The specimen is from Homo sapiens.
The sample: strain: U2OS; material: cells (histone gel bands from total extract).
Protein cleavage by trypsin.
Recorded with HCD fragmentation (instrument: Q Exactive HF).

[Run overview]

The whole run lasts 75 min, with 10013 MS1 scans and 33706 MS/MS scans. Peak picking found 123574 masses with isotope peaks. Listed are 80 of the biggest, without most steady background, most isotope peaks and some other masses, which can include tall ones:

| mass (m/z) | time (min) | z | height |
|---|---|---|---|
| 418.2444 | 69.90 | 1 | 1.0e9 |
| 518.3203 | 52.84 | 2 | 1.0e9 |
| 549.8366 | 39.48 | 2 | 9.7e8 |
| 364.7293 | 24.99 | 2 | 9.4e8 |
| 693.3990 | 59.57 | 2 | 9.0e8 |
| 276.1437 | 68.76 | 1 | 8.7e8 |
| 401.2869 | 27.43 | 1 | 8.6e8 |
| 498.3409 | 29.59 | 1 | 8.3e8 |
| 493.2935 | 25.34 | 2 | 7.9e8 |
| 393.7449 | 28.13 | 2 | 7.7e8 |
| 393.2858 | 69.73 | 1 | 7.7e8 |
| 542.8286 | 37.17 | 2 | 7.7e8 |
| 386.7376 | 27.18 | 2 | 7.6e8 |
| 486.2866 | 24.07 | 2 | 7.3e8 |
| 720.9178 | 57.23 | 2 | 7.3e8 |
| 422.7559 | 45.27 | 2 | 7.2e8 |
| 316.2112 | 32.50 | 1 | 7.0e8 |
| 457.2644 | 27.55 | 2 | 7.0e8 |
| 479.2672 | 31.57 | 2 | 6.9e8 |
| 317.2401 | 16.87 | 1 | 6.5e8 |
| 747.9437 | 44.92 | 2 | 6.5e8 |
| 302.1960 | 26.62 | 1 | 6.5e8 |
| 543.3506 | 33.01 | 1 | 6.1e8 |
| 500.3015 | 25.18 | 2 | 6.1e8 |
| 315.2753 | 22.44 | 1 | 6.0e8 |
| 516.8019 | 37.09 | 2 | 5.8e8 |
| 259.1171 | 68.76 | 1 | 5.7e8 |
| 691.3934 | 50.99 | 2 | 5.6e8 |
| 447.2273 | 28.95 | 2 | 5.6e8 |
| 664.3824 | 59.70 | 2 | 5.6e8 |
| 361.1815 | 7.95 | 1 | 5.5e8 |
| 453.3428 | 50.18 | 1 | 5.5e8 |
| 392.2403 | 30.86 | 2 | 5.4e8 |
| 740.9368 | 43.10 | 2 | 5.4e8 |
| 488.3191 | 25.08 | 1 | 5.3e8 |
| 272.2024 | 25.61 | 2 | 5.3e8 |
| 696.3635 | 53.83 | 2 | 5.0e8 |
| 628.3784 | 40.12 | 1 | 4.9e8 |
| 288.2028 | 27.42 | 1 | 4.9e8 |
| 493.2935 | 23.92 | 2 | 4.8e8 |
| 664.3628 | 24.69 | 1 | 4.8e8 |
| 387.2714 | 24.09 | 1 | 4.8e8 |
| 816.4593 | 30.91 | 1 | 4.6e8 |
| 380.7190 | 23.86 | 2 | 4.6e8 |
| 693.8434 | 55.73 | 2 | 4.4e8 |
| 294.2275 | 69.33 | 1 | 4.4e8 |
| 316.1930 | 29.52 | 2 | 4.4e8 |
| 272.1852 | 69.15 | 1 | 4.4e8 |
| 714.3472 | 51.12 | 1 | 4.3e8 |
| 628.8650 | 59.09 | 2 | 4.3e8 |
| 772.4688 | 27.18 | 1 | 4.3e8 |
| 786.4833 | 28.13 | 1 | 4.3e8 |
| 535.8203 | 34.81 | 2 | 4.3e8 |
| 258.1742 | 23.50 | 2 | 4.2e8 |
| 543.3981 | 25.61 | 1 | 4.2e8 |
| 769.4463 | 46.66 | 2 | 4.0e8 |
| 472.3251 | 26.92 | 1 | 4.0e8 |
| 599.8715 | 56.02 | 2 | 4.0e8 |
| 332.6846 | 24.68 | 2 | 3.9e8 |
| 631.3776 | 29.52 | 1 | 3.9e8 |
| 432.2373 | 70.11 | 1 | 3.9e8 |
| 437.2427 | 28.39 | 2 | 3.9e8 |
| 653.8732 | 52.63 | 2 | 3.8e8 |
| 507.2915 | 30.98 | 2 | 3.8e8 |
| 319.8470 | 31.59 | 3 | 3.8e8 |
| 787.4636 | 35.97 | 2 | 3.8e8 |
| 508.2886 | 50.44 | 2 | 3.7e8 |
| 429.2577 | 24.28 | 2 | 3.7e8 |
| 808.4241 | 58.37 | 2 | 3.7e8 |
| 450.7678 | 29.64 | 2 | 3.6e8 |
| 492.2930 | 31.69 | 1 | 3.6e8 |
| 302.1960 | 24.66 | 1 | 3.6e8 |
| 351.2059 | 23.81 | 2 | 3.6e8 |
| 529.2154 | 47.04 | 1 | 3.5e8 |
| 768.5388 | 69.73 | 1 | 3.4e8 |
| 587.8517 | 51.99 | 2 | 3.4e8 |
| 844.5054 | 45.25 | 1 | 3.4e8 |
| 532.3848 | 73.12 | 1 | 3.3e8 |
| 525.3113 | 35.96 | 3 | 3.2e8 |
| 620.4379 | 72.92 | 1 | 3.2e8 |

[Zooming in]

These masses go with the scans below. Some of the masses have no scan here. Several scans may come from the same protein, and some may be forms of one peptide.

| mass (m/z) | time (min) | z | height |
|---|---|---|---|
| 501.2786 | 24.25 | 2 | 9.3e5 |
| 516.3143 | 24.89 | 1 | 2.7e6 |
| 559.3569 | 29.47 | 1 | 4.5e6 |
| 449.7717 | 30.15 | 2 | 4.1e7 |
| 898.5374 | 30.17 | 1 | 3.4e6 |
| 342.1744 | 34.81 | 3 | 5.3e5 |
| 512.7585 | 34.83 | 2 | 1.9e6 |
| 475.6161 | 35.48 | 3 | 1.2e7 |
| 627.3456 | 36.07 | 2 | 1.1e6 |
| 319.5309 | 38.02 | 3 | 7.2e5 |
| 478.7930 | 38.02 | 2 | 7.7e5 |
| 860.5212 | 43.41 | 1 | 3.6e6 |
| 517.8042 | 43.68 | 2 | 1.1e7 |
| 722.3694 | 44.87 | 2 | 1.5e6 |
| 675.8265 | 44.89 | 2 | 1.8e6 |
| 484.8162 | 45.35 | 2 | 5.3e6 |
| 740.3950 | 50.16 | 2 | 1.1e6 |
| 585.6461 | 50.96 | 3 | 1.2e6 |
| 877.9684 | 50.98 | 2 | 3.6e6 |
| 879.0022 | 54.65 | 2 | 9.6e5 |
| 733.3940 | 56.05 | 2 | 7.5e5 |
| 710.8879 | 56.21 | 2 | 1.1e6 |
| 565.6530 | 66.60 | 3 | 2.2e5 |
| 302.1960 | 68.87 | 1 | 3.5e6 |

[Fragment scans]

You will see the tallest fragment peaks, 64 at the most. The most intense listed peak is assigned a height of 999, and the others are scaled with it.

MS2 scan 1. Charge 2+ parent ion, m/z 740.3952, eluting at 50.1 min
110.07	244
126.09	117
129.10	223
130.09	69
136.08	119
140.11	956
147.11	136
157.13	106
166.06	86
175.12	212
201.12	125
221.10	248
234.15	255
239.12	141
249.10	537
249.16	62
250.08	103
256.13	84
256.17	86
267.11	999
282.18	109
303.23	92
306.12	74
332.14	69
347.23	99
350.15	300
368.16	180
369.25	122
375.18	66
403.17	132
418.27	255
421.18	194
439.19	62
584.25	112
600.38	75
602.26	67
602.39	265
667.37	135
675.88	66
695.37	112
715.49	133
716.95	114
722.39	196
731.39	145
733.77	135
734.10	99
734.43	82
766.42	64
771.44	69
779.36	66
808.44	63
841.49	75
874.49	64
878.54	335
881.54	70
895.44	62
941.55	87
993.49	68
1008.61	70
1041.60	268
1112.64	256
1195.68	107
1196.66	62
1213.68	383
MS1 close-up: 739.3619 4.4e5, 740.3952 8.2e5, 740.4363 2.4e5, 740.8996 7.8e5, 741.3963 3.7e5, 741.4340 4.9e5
Sequences that fit:
- EHTAYYIK[Propionyl]ALSK (confidence 90%)
Protein: Cytochrome b-c1 complex subunit 1, mitochondrial (UQCRC1, P31930)
Peak annotations:
ion	m/z
y1	147.11
y2	234.15
y3	347.23
y4	418.27
y5	602.39
y7	878.54
y8	1041.60
y9	1112.64
y10	1213.68
y11++	675.88
b2	267.11
b3	368.16
b4	439.19
b5	602.26
y1-H2O	129.10
y1-NH3	130.09
y10-H2O	1195.68
y10-NH3	1196.66
b2-H2O	249.10
b3-H2O	350.15
b4-H2O	421.18
b5-H2O	584.25
a2	239.12
prec-H2O++	731.39
LS internal	201.12
K[Propionyl]A internal	256.17
IK[Propionyl]A internal	369.25
imm H	110.07
imm Y	136.08

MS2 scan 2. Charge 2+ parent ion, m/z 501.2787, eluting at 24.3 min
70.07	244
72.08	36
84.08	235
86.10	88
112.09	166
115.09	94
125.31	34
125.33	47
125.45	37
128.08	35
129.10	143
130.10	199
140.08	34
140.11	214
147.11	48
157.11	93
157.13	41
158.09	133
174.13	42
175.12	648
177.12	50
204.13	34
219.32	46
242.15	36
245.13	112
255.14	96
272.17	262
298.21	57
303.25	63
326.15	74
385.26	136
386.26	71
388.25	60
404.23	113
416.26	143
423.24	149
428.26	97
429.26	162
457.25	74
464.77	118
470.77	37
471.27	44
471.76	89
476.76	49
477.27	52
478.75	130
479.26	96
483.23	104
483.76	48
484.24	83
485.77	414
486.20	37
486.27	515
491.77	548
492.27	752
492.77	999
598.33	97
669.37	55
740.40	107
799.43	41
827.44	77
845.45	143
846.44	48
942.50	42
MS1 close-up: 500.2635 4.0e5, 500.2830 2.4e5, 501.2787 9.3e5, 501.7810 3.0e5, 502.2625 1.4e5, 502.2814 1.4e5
Sequences that fit:
- RQK[Propionyl]EAASR (confidence 75%)
- QLRAEAASR (confidence 15%)
Protein: Small VCP/p97-interacting protein (SVIP, Q8NHG7), if the peptide is right
Peak annotations (best match):
ion	m/z
y1	175.12
y4	404.23
y7	845.45
b4	598.33
b5	669.37
b6	740.40
b7	827.44
y1-H2O	157.11
y1-NH3	158.09
y2-NH3	245.13
prec-H2O++	492.27
prec-NH3++	492.77
imm R-NH3	112.09

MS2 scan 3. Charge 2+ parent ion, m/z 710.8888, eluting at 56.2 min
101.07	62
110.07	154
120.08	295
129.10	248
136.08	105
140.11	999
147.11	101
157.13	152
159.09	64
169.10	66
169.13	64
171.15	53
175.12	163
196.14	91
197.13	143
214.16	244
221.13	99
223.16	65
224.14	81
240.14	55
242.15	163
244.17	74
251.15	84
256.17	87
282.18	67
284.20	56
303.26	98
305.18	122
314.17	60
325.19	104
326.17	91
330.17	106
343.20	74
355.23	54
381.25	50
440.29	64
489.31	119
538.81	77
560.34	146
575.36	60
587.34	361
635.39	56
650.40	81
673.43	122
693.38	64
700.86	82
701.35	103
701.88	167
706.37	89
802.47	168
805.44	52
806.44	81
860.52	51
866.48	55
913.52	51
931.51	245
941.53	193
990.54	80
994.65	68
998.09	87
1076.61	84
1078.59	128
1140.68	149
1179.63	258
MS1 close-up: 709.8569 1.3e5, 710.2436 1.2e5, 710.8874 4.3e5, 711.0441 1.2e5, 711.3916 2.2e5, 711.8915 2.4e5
Sequences that fit:
- QLTFEEIAK[Propionyl]SAK (confidence 90%)
Protein: 26S proteasome non-ATPase regulatory subunit 13 (PSMD13, Q9UNM6)
Peak annotations:
ion	m/z
y1	147.11
y3	305.18
y4	489.31
y5	560.34
y6	673.43
y7	802.47
y8	931.51
y9	1078.59
y10	1179.63
b2	242.15
b3	343.20
y1-H2O	129.10
b2-H2O	224.14
b3-H2O	325.19
b3-NH3	326.17
a1	101.07
a2	214.16
prec-H2O++	701.88
EIA internal	314.17
imm F	120.08

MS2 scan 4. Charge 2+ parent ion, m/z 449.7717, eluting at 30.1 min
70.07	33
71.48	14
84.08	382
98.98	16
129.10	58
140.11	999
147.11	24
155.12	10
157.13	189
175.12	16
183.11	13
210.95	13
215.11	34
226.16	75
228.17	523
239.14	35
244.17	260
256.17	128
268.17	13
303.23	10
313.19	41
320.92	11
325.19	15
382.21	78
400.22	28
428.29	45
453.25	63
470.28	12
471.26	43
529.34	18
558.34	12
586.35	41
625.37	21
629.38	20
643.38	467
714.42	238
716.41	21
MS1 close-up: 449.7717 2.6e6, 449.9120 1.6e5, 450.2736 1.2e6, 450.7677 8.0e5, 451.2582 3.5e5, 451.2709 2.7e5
Sequences that fit:
- QLQTLAPK (confidence 95%)
Protein: 5'-3' exonuclease PLD3 (PLD3, Q8IV08)
Peak annotations:
ion	m/z
y1	147.11
y2	244.17
y4	428.29
y5	529.34
b4	471.26
y1-H2O	129.10
y2-H2O	226.16
y5-H2O++	256.17
b4-H2O	453.25
imm P	70.07
imm K-NH3	84.08

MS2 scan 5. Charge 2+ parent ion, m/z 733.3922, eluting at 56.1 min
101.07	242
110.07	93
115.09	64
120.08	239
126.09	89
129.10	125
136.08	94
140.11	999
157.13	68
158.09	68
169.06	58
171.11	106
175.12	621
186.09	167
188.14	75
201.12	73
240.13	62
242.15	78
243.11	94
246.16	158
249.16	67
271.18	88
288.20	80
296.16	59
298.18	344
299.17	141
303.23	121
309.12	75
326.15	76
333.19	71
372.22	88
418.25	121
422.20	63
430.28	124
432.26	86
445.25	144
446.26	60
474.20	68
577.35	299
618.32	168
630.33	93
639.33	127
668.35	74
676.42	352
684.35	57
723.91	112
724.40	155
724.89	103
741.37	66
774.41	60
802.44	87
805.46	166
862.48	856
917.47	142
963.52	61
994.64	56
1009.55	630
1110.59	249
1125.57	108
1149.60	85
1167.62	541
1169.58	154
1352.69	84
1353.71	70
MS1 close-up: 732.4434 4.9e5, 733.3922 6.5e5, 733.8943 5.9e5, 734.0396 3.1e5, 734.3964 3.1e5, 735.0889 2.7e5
Sequences that fit:
- IGQGTFGEVFK[Propionyl]AR (confidence 90%)
Protein: Cyclin-dependent kinase 9 (CDK9, P50750)
Peak annotations:
ion	m/z
y1	175.12
y2	246.16
y3	430.28
y4	577.35
y5	676.42
y6	805.46
y7	862.48
y8	1009.55
y9	1110.59
y10	1167.62
y12	1352.69
b2	171.11
b3	299.17
y1-NH3	158.09
y10-H2O	1149.60
y11-H2O++	639.33
y12-NH3++	668.35
a3	271.18
GQ internal	186.09
GQG internal	243.11
imm Q	101.07
imm F	120.08

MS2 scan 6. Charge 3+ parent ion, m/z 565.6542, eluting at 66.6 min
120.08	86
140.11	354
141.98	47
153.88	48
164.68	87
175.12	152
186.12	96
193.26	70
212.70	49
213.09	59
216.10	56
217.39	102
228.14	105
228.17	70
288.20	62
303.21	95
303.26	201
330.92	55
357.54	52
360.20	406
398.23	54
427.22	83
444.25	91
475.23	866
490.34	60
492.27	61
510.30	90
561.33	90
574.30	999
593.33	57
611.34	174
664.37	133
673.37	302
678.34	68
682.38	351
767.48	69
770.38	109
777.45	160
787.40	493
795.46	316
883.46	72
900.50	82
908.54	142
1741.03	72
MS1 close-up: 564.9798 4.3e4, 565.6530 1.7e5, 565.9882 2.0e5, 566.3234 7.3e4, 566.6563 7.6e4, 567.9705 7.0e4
Sequences that fit:
- TPDLK[Propionyl]ALLNVVDNAR (confidence 90%)
Protein: 5'-3' exonuclease PLD3 (PLD3, Q8IV08)
Peak annotations:
ion	m/z
y1	175.12
y3	360.20
y4	475.23
y5	574.30
y6	673.37
y7	787.40
y8	900.50
b4	427.22
b5	611.34
b6	682.38
b7	795.46
b7++	398.23
b8	908.54
b10++	561.33
y7-NH3	770.38
y8-NH3	883.46
b5-H2O	593.33
b6-H2O	664.37
b7-H2O	777.45
PD internal	213.09
LN internal	228.14
PDLK[Propionyl] internal	510.30

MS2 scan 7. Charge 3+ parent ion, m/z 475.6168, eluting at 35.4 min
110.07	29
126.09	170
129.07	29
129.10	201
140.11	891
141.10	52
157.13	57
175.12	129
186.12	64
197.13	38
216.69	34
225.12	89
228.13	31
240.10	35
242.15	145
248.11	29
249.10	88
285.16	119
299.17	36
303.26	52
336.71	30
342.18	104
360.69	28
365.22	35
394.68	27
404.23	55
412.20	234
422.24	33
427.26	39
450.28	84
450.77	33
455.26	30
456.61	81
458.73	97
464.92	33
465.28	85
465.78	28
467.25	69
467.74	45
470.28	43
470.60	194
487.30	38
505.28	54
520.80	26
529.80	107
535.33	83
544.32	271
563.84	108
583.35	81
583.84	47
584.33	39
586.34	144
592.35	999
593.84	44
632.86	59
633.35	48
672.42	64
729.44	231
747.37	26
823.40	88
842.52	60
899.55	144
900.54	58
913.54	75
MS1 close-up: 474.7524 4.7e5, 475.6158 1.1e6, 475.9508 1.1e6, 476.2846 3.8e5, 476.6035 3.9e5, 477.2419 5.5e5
Sequences that fit:
- QLQTLAPKGVNVR selected as M+1 (confidence 70%)
- QLQ[Deamidated]TLAPKGVNVR (confidence 5%)
- other (confidence 25%)
Protein: 5'-3' exonuclease PLD3 (PLD3, Q8IV08), if the peptide is right
Peak annotations (best match):
ion	m/z
y1	175.12
y4	487.30
y5	544.32
y6	672.42
y6++	336.71
b2	242.15
b2-NH3	225.12

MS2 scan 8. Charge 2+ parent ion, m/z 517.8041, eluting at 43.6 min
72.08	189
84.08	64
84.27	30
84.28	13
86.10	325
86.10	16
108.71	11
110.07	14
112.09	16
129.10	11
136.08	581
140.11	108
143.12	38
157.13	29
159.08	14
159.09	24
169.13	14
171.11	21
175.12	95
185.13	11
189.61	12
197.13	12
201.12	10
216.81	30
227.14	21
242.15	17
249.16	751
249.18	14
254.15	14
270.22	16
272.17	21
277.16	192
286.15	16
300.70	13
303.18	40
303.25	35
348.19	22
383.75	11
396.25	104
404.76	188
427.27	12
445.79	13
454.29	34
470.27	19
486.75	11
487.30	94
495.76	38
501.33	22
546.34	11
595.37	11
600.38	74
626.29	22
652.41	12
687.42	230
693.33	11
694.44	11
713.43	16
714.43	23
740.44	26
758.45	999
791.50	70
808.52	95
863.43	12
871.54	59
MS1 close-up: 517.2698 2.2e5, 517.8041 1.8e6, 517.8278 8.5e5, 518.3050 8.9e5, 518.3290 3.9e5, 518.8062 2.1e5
Sequences that fit:
- YIASLK[Propionyl]QR (confidence 90%)
Protein: Proteasome subunit alpha type-7 (PSMA7, O14818)
Peak annotations:
ion	m/z
y1	175.12
y2	303.18
y3	487.30
y4	600.38
y4++	300.70
y5	687.42
y6	758.45
y7	871.54
b2	277.16
b3	348.19
y2-NH3	286.15
y3-NH3	470.27
y6-H2O	740.44
y7-H2O++	427.27
a2	249.16
IA-CO internal	157.13
AS internal	159.08
IA internal	185.13
SL internal	201.12
imm L/I	86.10
imm R-NH3	112.09
imm Y	136.08

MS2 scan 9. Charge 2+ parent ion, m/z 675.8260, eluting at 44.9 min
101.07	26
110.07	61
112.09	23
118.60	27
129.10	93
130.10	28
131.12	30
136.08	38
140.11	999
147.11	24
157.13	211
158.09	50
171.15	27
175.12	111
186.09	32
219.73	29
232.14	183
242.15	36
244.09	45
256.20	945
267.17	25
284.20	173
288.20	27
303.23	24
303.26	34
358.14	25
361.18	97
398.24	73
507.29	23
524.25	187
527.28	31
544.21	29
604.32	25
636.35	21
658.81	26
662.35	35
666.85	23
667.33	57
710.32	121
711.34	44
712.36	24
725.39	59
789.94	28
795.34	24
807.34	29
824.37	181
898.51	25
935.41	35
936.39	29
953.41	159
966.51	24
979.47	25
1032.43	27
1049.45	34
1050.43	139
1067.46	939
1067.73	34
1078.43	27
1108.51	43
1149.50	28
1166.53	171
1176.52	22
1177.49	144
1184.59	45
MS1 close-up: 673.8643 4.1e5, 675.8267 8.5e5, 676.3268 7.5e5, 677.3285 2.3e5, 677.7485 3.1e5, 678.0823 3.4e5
Sequences that fit:
- K[Propionyl]VNENWYEGR (confidence 90%)
Protein: Vinexin (SORBS3, O60504)
Peak annotations:
ion	m/z
y1	175.12
y2	232.14
y3	361.18
y4	524.25
y5	710.32
y6	824.37
y7	953.41
y8	1067.46
y9	1166.53
b2	284.20
b3	398.24
b4	527.28
b9	1176.52
y1-NH3	158.09
y6-NH3	807.34
y7-H2O	935.41
y7-NH3	936.39
y8-H2O	1049.45
y8-NH3	1050.43
y9-NH3	1149.50
b2-NH3	267.17
a1	157.13
a2	256.20
NE internal	244.09
NEN internal	358.14
NENW internal	544.21
imm R-NH3	112.09
imm Y	136.08

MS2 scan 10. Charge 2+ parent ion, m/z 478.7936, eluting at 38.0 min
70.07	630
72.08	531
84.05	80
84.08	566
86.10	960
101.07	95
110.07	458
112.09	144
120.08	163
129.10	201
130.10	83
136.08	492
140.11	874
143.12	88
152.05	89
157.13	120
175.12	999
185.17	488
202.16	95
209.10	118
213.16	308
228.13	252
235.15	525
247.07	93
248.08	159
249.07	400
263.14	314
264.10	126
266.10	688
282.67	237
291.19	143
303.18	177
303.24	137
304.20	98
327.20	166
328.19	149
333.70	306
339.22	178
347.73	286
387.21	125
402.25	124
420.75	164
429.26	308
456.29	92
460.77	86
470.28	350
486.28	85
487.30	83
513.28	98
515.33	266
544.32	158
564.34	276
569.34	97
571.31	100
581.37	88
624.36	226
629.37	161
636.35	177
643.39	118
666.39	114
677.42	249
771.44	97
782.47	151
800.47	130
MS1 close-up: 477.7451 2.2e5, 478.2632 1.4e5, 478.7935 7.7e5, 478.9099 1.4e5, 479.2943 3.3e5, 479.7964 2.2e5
Sequences that fit:
- VYLHLRR (confidence 95%)
Protein: Ubiquitin carboxyl-terminal hydrolase 5 (USP5, P45974)
Peak annotations:
ion	m/z
y1	175.12
y4	581.37
y4++	291.19
y5++	347.73
y6++	429.26
b2	263.14
b4	513.28
b6	782.47
y4-NH3	564.34
y4-NH3++	282.67
y5-NH3	677.42
y5-NH3++	339.22
y6-NH3++	420.75
a2	235.15
prec-NH3++	470.28
imm V	72.08
imm L/I	86.10
imm H	110.07
imm R-NH3	112.09
imm Y	136.08

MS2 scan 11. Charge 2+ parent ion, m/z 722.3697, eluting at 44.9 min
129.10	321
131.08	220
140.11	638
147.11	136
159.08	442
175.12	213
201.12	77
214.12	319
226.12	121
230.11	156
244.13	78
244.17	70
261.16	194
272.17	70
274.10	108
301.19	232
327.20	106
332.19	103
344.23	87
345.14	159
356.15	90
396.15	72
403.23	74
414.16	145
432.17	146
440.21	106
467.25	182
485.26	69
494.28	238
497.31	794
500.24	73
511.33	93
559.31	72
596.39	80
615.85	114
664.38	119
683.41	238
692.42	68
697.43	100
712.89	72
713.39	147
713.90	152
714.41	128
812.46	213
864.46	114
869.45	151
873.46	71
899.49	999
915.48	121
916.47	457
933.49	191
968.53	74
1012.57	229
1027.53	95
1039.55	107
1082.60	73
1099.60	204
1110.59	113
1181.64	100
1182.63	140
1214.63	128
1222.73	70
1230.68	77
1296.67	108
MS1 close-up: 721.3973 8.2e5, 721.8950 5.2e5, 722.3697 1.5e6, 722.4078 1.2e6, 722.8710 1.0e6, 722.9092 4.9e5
Sequences that fit:
- SAADSISESVPVGPK (confidence 99%)
Protein: Ubiquitin carboxyl-terminal hydrolase 5 (USP5, P45974)
Peak annotations:
ion	m/z
y1	147.11
y2	244.17
y3	301.19
y5	497.31
y7	683.41
y8	812.46
y9	899.49
y10	1012.57
y11	1099.60
y12	1214.63
b2	159.08
b3	230.11
b4	345.14
b5	432.17
y1-H2O	129.10
b5-H2O	414.16
a2	131.08
SI internal	201.12
ADS internal	274.10

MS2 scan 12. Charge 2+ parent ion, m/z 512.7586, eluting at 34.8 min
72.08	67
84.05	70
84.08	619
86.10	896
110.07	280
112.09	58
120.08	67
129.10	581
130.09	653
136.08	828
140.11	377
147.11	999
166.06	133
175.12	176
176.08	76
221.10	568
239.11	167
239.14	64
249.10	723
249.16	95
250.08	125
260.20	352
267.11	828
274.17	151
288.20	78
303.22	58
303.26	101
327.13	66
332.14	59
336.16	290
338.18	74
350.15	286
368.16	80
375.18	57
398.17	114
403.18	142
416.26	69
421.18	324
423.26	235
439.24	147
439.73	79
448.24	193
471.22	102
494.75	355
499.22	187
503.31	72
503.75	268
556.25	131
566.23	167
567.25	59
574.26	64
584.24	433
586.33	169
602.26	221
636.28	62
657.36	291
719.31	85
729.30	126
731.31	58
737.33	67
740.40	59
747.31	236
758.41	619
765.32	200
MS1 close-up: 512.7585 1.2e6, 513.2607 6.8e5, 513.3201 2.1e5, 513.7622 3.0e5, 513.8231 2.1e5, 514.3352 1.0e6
Compared with scan 1, the neutral mass is about 455.27 Da lighter. Shared peaks include that scan's b2, b3, b5 and y1. Moved by the same mass, divided by the ion's charge: scan 1's y7 to 423.26 (y3 here), y8 to 586.33 (y4 here), y9 to 657.36 (y5 here), y10 to 758.41 (y6 here), y11++ to 448.24 (y7++ here).
Sequences that fit:
- EHTAYYIK (confidence 99%)
Protein: Cytochrome b-c1 complex subunit 1, mitochondrial (UQCRC1, P31930)
Peak annotations:
ion	m/z
y1	147.11
y2	260.20
y3	423.26
y4	586.33
y5	657.36
y6	758.41
y7++	448.24
b2	267.11
b3	368.16
b5	602.26
b6	765.32
y1-H2O	129.10
y1-NH3	130.09
y6-H2O	740.40
b2-H2O	249.10
b3-H2O	350.15
b4-H2O	421.18
b5-H2O	584.24
b6-H2O	747.31
a2	239.11
a5	574.26
a6	737.33
prec-H2O++	503.75
YY internal	327.13
TAY internal	336.16
AYY internal	398.17
TAYY internal	499.22
imm E-H2O	84.05
imm K-NH3	84.08
imm L/I	86.10
imm H	110.07
imm Y	136.08

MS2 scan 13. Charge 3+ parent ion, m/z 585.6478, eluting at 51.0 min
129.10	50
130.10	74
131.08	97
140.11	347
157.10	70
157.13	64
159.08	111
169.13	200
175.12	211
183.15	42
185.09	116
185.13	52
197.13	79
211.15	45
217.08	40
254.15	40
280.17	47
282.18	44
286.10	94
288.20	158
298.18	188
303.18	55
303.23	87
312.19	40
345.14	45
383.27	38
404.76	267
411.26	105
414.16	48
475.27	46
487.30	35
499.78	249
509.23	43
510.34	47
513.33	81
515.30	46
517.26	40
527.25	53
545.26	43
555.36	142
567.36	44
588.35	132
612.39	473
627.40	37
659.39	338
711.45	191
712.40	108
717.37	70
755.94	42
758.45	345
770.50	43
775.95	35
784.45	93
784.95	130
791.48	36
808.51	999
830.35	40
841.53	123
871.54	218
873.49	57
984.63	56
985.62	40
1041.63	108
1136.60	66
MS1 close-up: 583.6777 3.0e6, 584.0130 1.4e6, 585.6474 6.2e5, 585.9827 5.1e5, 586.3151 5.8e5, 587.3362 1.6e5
Relative to scan 11, this peptide measures about 311.20 Da heavier. Shared peaks include scan 11's b2 and b4. Shifted by that mass: scan 11's y2 to 555.36 (y4 here), y3 to 612.39 (y5 here), y5 to 808.51 (y7 here).
Sequences that fit:
- SAADSISESVPVGPK[Propionyl]VR (confidence 90%)
Protein: Ubiquitin carboxyl-terminal hydrolase 5 (USP5, P45974)
Peak annotations:
ion	m/z
y1	175.12
y4	555.36
y5	612.39
y6	711.45
y7	808.51
y7++	404.76
b2	159.08
b4	345.14
b6	545.26
y7-NH3	791.48
b5-H2O	414.16
b6-H2O	527.25
a2	131.08
a6	517.26
PVG internal	254.15

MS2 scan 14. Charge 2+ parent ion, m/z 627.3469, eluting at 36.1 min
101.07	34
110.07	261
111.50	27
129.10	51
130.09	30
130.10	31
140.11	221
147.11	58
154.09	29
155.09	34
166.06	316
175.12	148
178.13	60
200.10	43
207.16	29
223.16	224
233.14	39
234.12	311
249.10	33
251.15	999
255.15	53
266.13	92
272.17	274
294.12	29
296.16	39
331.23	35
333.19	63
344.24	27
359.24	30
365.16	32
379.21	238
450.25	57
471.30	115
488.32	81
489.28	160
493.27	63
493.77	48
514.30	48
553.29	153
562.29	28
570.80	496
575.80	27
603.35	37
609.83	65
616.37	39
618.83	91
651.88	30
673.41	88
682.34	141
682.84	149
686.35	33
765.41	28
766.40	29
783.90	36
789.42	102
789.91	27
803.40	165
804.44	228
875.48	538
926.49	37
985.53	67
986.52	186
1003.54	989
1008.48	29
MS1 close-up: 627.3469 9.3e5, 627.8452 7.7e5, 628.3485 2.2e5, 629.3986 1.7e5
Sequences that fit:
- LHQAMK[Propionyl]GVGTR (confidence 90%)
Protein: Annexin A1 (ANXA1, P04083)
Peak annotations:
ion	m/z
y1	175.12
y3	333.19
y5	489.28
y6	673.41
y7	804.44
y8	875.48
y9	1003.54
y10++	570.80
b2	251.15
b3	379.21
b4	450.25
b6	765.41
y9-H2O	985.53
y9-NH3	986.52
y9-H2O++	493.27
y10-NH3++	562.29
b2-H2O	233.14
a2	223.16
prec-NH3++	618.83
QA internal	200.10
HQ internal	266.13
imm Q	101.07
imm H	110.07

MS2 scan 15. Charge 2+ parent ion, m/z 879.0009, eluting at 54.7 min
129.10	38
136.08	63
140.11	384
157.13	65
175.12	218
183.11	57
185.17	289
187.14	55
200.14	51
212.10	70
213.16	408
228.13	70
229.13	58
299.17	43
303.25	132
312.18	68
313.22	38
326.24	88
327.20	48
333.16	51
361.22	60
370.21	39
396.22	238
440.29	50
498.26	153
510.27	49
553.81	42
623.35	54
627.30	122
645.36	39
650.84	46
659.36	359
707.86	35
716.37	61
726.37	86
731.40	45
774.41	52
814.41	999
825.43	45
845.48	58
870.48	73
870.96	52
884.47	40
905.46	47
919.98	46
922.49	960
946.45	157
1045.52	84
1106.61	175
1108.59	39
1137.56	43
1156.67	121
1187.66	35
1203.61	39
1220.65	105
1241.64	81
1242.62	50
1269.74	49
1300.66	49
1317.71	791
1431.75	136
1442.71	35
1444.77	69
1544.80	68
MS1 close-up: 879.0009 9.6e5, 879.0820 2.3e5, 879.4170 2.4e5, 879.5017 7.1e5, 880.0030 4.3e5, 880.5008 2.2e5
Sequences that fit:
- IVLNPNK[Propionyl]PVVEWHR (confidence 90%)
Protein: ADP-dependent glucokinase (ADPGK, Q9BRR6)
Peak annotations:
ion	m/z
y1	175.12
y2	312.18
y3	498.26
y4	627.30
y5	726.37
y6	825.43
y7	922.49
y8	1106.61
y8++	553.81
y9	1220.65
y10	1317.71
y10++	659.36
y11	1431.75
y11++	716.37
b2	213.16
b3	326.24
b4	440.29
y7-NH3	905.46
y9-NH3	1203.61
y10-NH3	1300.66
y10-NH3++	650.84
y11-NH3++	707.86
a2	185.17
prec-NH3++	870.48
LN-CO internal	200.14
NP internal	212.10
LN internal	228.13
NK[Propionyl] internal	299.17
VLN internal	327.20
PNK[Propionyl] internal	396.22
NPNK[Propionyl] internal	510.27

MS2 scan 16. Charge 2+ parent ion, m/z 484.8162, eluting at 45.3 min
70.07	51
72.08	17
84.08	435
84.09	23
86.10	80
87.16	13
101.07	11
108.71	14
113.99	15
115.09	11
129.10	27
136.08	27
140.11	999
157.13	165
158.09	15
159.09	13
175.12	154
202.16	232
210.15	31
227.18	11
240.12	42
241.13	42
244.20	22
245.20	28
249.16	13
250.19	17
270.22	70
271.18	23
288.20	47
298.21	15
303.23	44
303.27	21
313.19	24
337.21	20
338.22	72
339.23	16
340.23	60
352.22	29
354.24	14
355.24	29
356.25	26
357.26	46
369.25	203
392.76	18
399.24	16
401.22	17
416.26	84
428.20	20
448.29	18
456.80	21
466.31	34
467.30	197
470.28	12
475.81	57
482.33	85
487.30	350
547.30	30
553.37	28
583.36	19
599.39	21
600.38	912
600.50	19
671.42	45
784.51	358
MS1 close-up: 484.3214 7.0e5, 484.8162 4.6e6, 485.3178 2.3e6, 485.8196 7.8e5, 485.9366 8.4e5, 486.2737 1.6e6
Sequences that fit:
- K[Propionyl]LALAQLR (confidence 65%)
- [Propionyl]-KLALAQLR (confidence 25%)
Protein: Coiled-coil alpha-helical rod protein 1 (CCHCR1, Q8TD31)
Peak annotations (best match):
ion	m/z
y1	175.12
y2	288.20
y3	416.26
y4	487.30
y5	600.38
y6	671.42
y7	784.51
y7++	392.76
b2	298.21
b3	369.25
b4	482.33
b5	553.37
y1-NH3	158.09
y2-NH3	271.18
y3-NH3	399.24
y4-NH3	470.28
y5-NH3	583.36
b3-NH3	352.22
a1	157.13
a2	270.22
prec-H2O++	475.81
LAQ internal	313.19
imm L/I	86.10
imm Q	101.07

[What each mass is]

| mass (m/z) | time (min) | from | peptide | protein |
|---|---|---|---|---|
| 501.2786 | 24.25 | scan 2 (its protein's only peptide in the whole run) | RQK[Propionyl]EAASR (uncertain) | SVIP, if the peptide is right (rests on one peptide) |
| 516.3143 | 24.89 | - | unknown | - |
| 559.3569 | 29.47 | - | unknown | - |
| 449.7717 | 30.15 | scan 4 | QLQTLAPK | PLD3 |
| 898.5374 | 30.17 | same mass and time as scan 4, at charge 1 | QLQTLAPK | PLD3 |
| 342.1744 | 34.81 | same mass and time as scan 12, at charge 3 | EHTAYYIK | UQCRC1 |
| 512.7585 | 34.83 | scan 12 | EHTAYYIK | UQCRC1 |
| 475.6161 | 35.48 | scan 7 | QLQTLAPKGVNVR selected as M+1 (uncertain) | PLD3, if the peptide is right |
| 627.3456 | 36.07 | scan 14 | LHQAMK[Propionyl]GVGTR | ANXA1 |
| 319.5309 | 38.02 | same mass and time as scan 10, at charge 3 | VYLHLRR | USP5 |
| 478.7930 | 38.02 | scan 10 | VYLHLRR | USP5 |
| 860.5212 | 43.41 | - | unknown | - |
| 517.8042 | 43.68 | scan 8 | YIASLK[Propionyl]QR | PSMA7 |
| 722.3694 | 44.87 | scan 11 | SAADSISESVPVGPK | USP5 |
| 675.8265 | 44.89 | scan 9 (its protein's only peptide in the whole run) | K[Propionyl]VNENWYEGR | SORBS3 (rests on one peptide) |
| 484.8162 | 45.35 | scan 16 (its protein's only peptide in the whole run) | K[Propionyl]LALAQLR (site uncertain) | CCHCR1 (rests on one peptide) |
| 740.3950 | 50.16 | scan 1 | EHTAYYIK[Propionyl]ALSK | UQCRC1 |
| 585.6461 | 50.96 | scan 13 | SAADSISESVPVGPK[Propionyl]VR | USP5 |
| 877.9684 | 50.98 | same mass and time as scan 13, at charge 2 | SAADSISESVPVGPK[Propionyl]VR | USP5 |
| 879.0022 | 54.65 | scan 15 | IVLNPNK[Propionyl]PVVEWHR | ADPGK |
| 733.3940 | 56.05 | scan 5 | IGQGTFGEVFK[Propionyl]AR | CDK9 |
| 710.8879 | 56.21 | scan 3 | QLTFEEIAK[Propionyl]SAK | PSMD13 |
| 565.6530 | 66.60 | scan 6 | TPDLK[Propionyl]ALLNVVDNAR | PLD3 |
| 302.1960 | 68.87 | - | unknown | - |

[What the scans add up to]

- Scans 1 and 12: 2 peptides of Cytochrome b-c1 complex subunit 1, mitochondrial (UQCRC1, P31930). These scans cover residues 127-138 of its 480 residues.
- Scans 4 and 6: 2 peptides of 5'-3' exonuclease PLD3 (PLD3, Q8IV08). These scans cover residues 150-157 and 305-319 of its 490 residues. Scan 7 may belong here too.
- Scans 10, 11 and 13: 3 peptides of Ubiquitin carboxyl-terminal hydrolase 5 (USP5, P45974). These scans cover residues 69-75 and 779-795 of its 858 residues.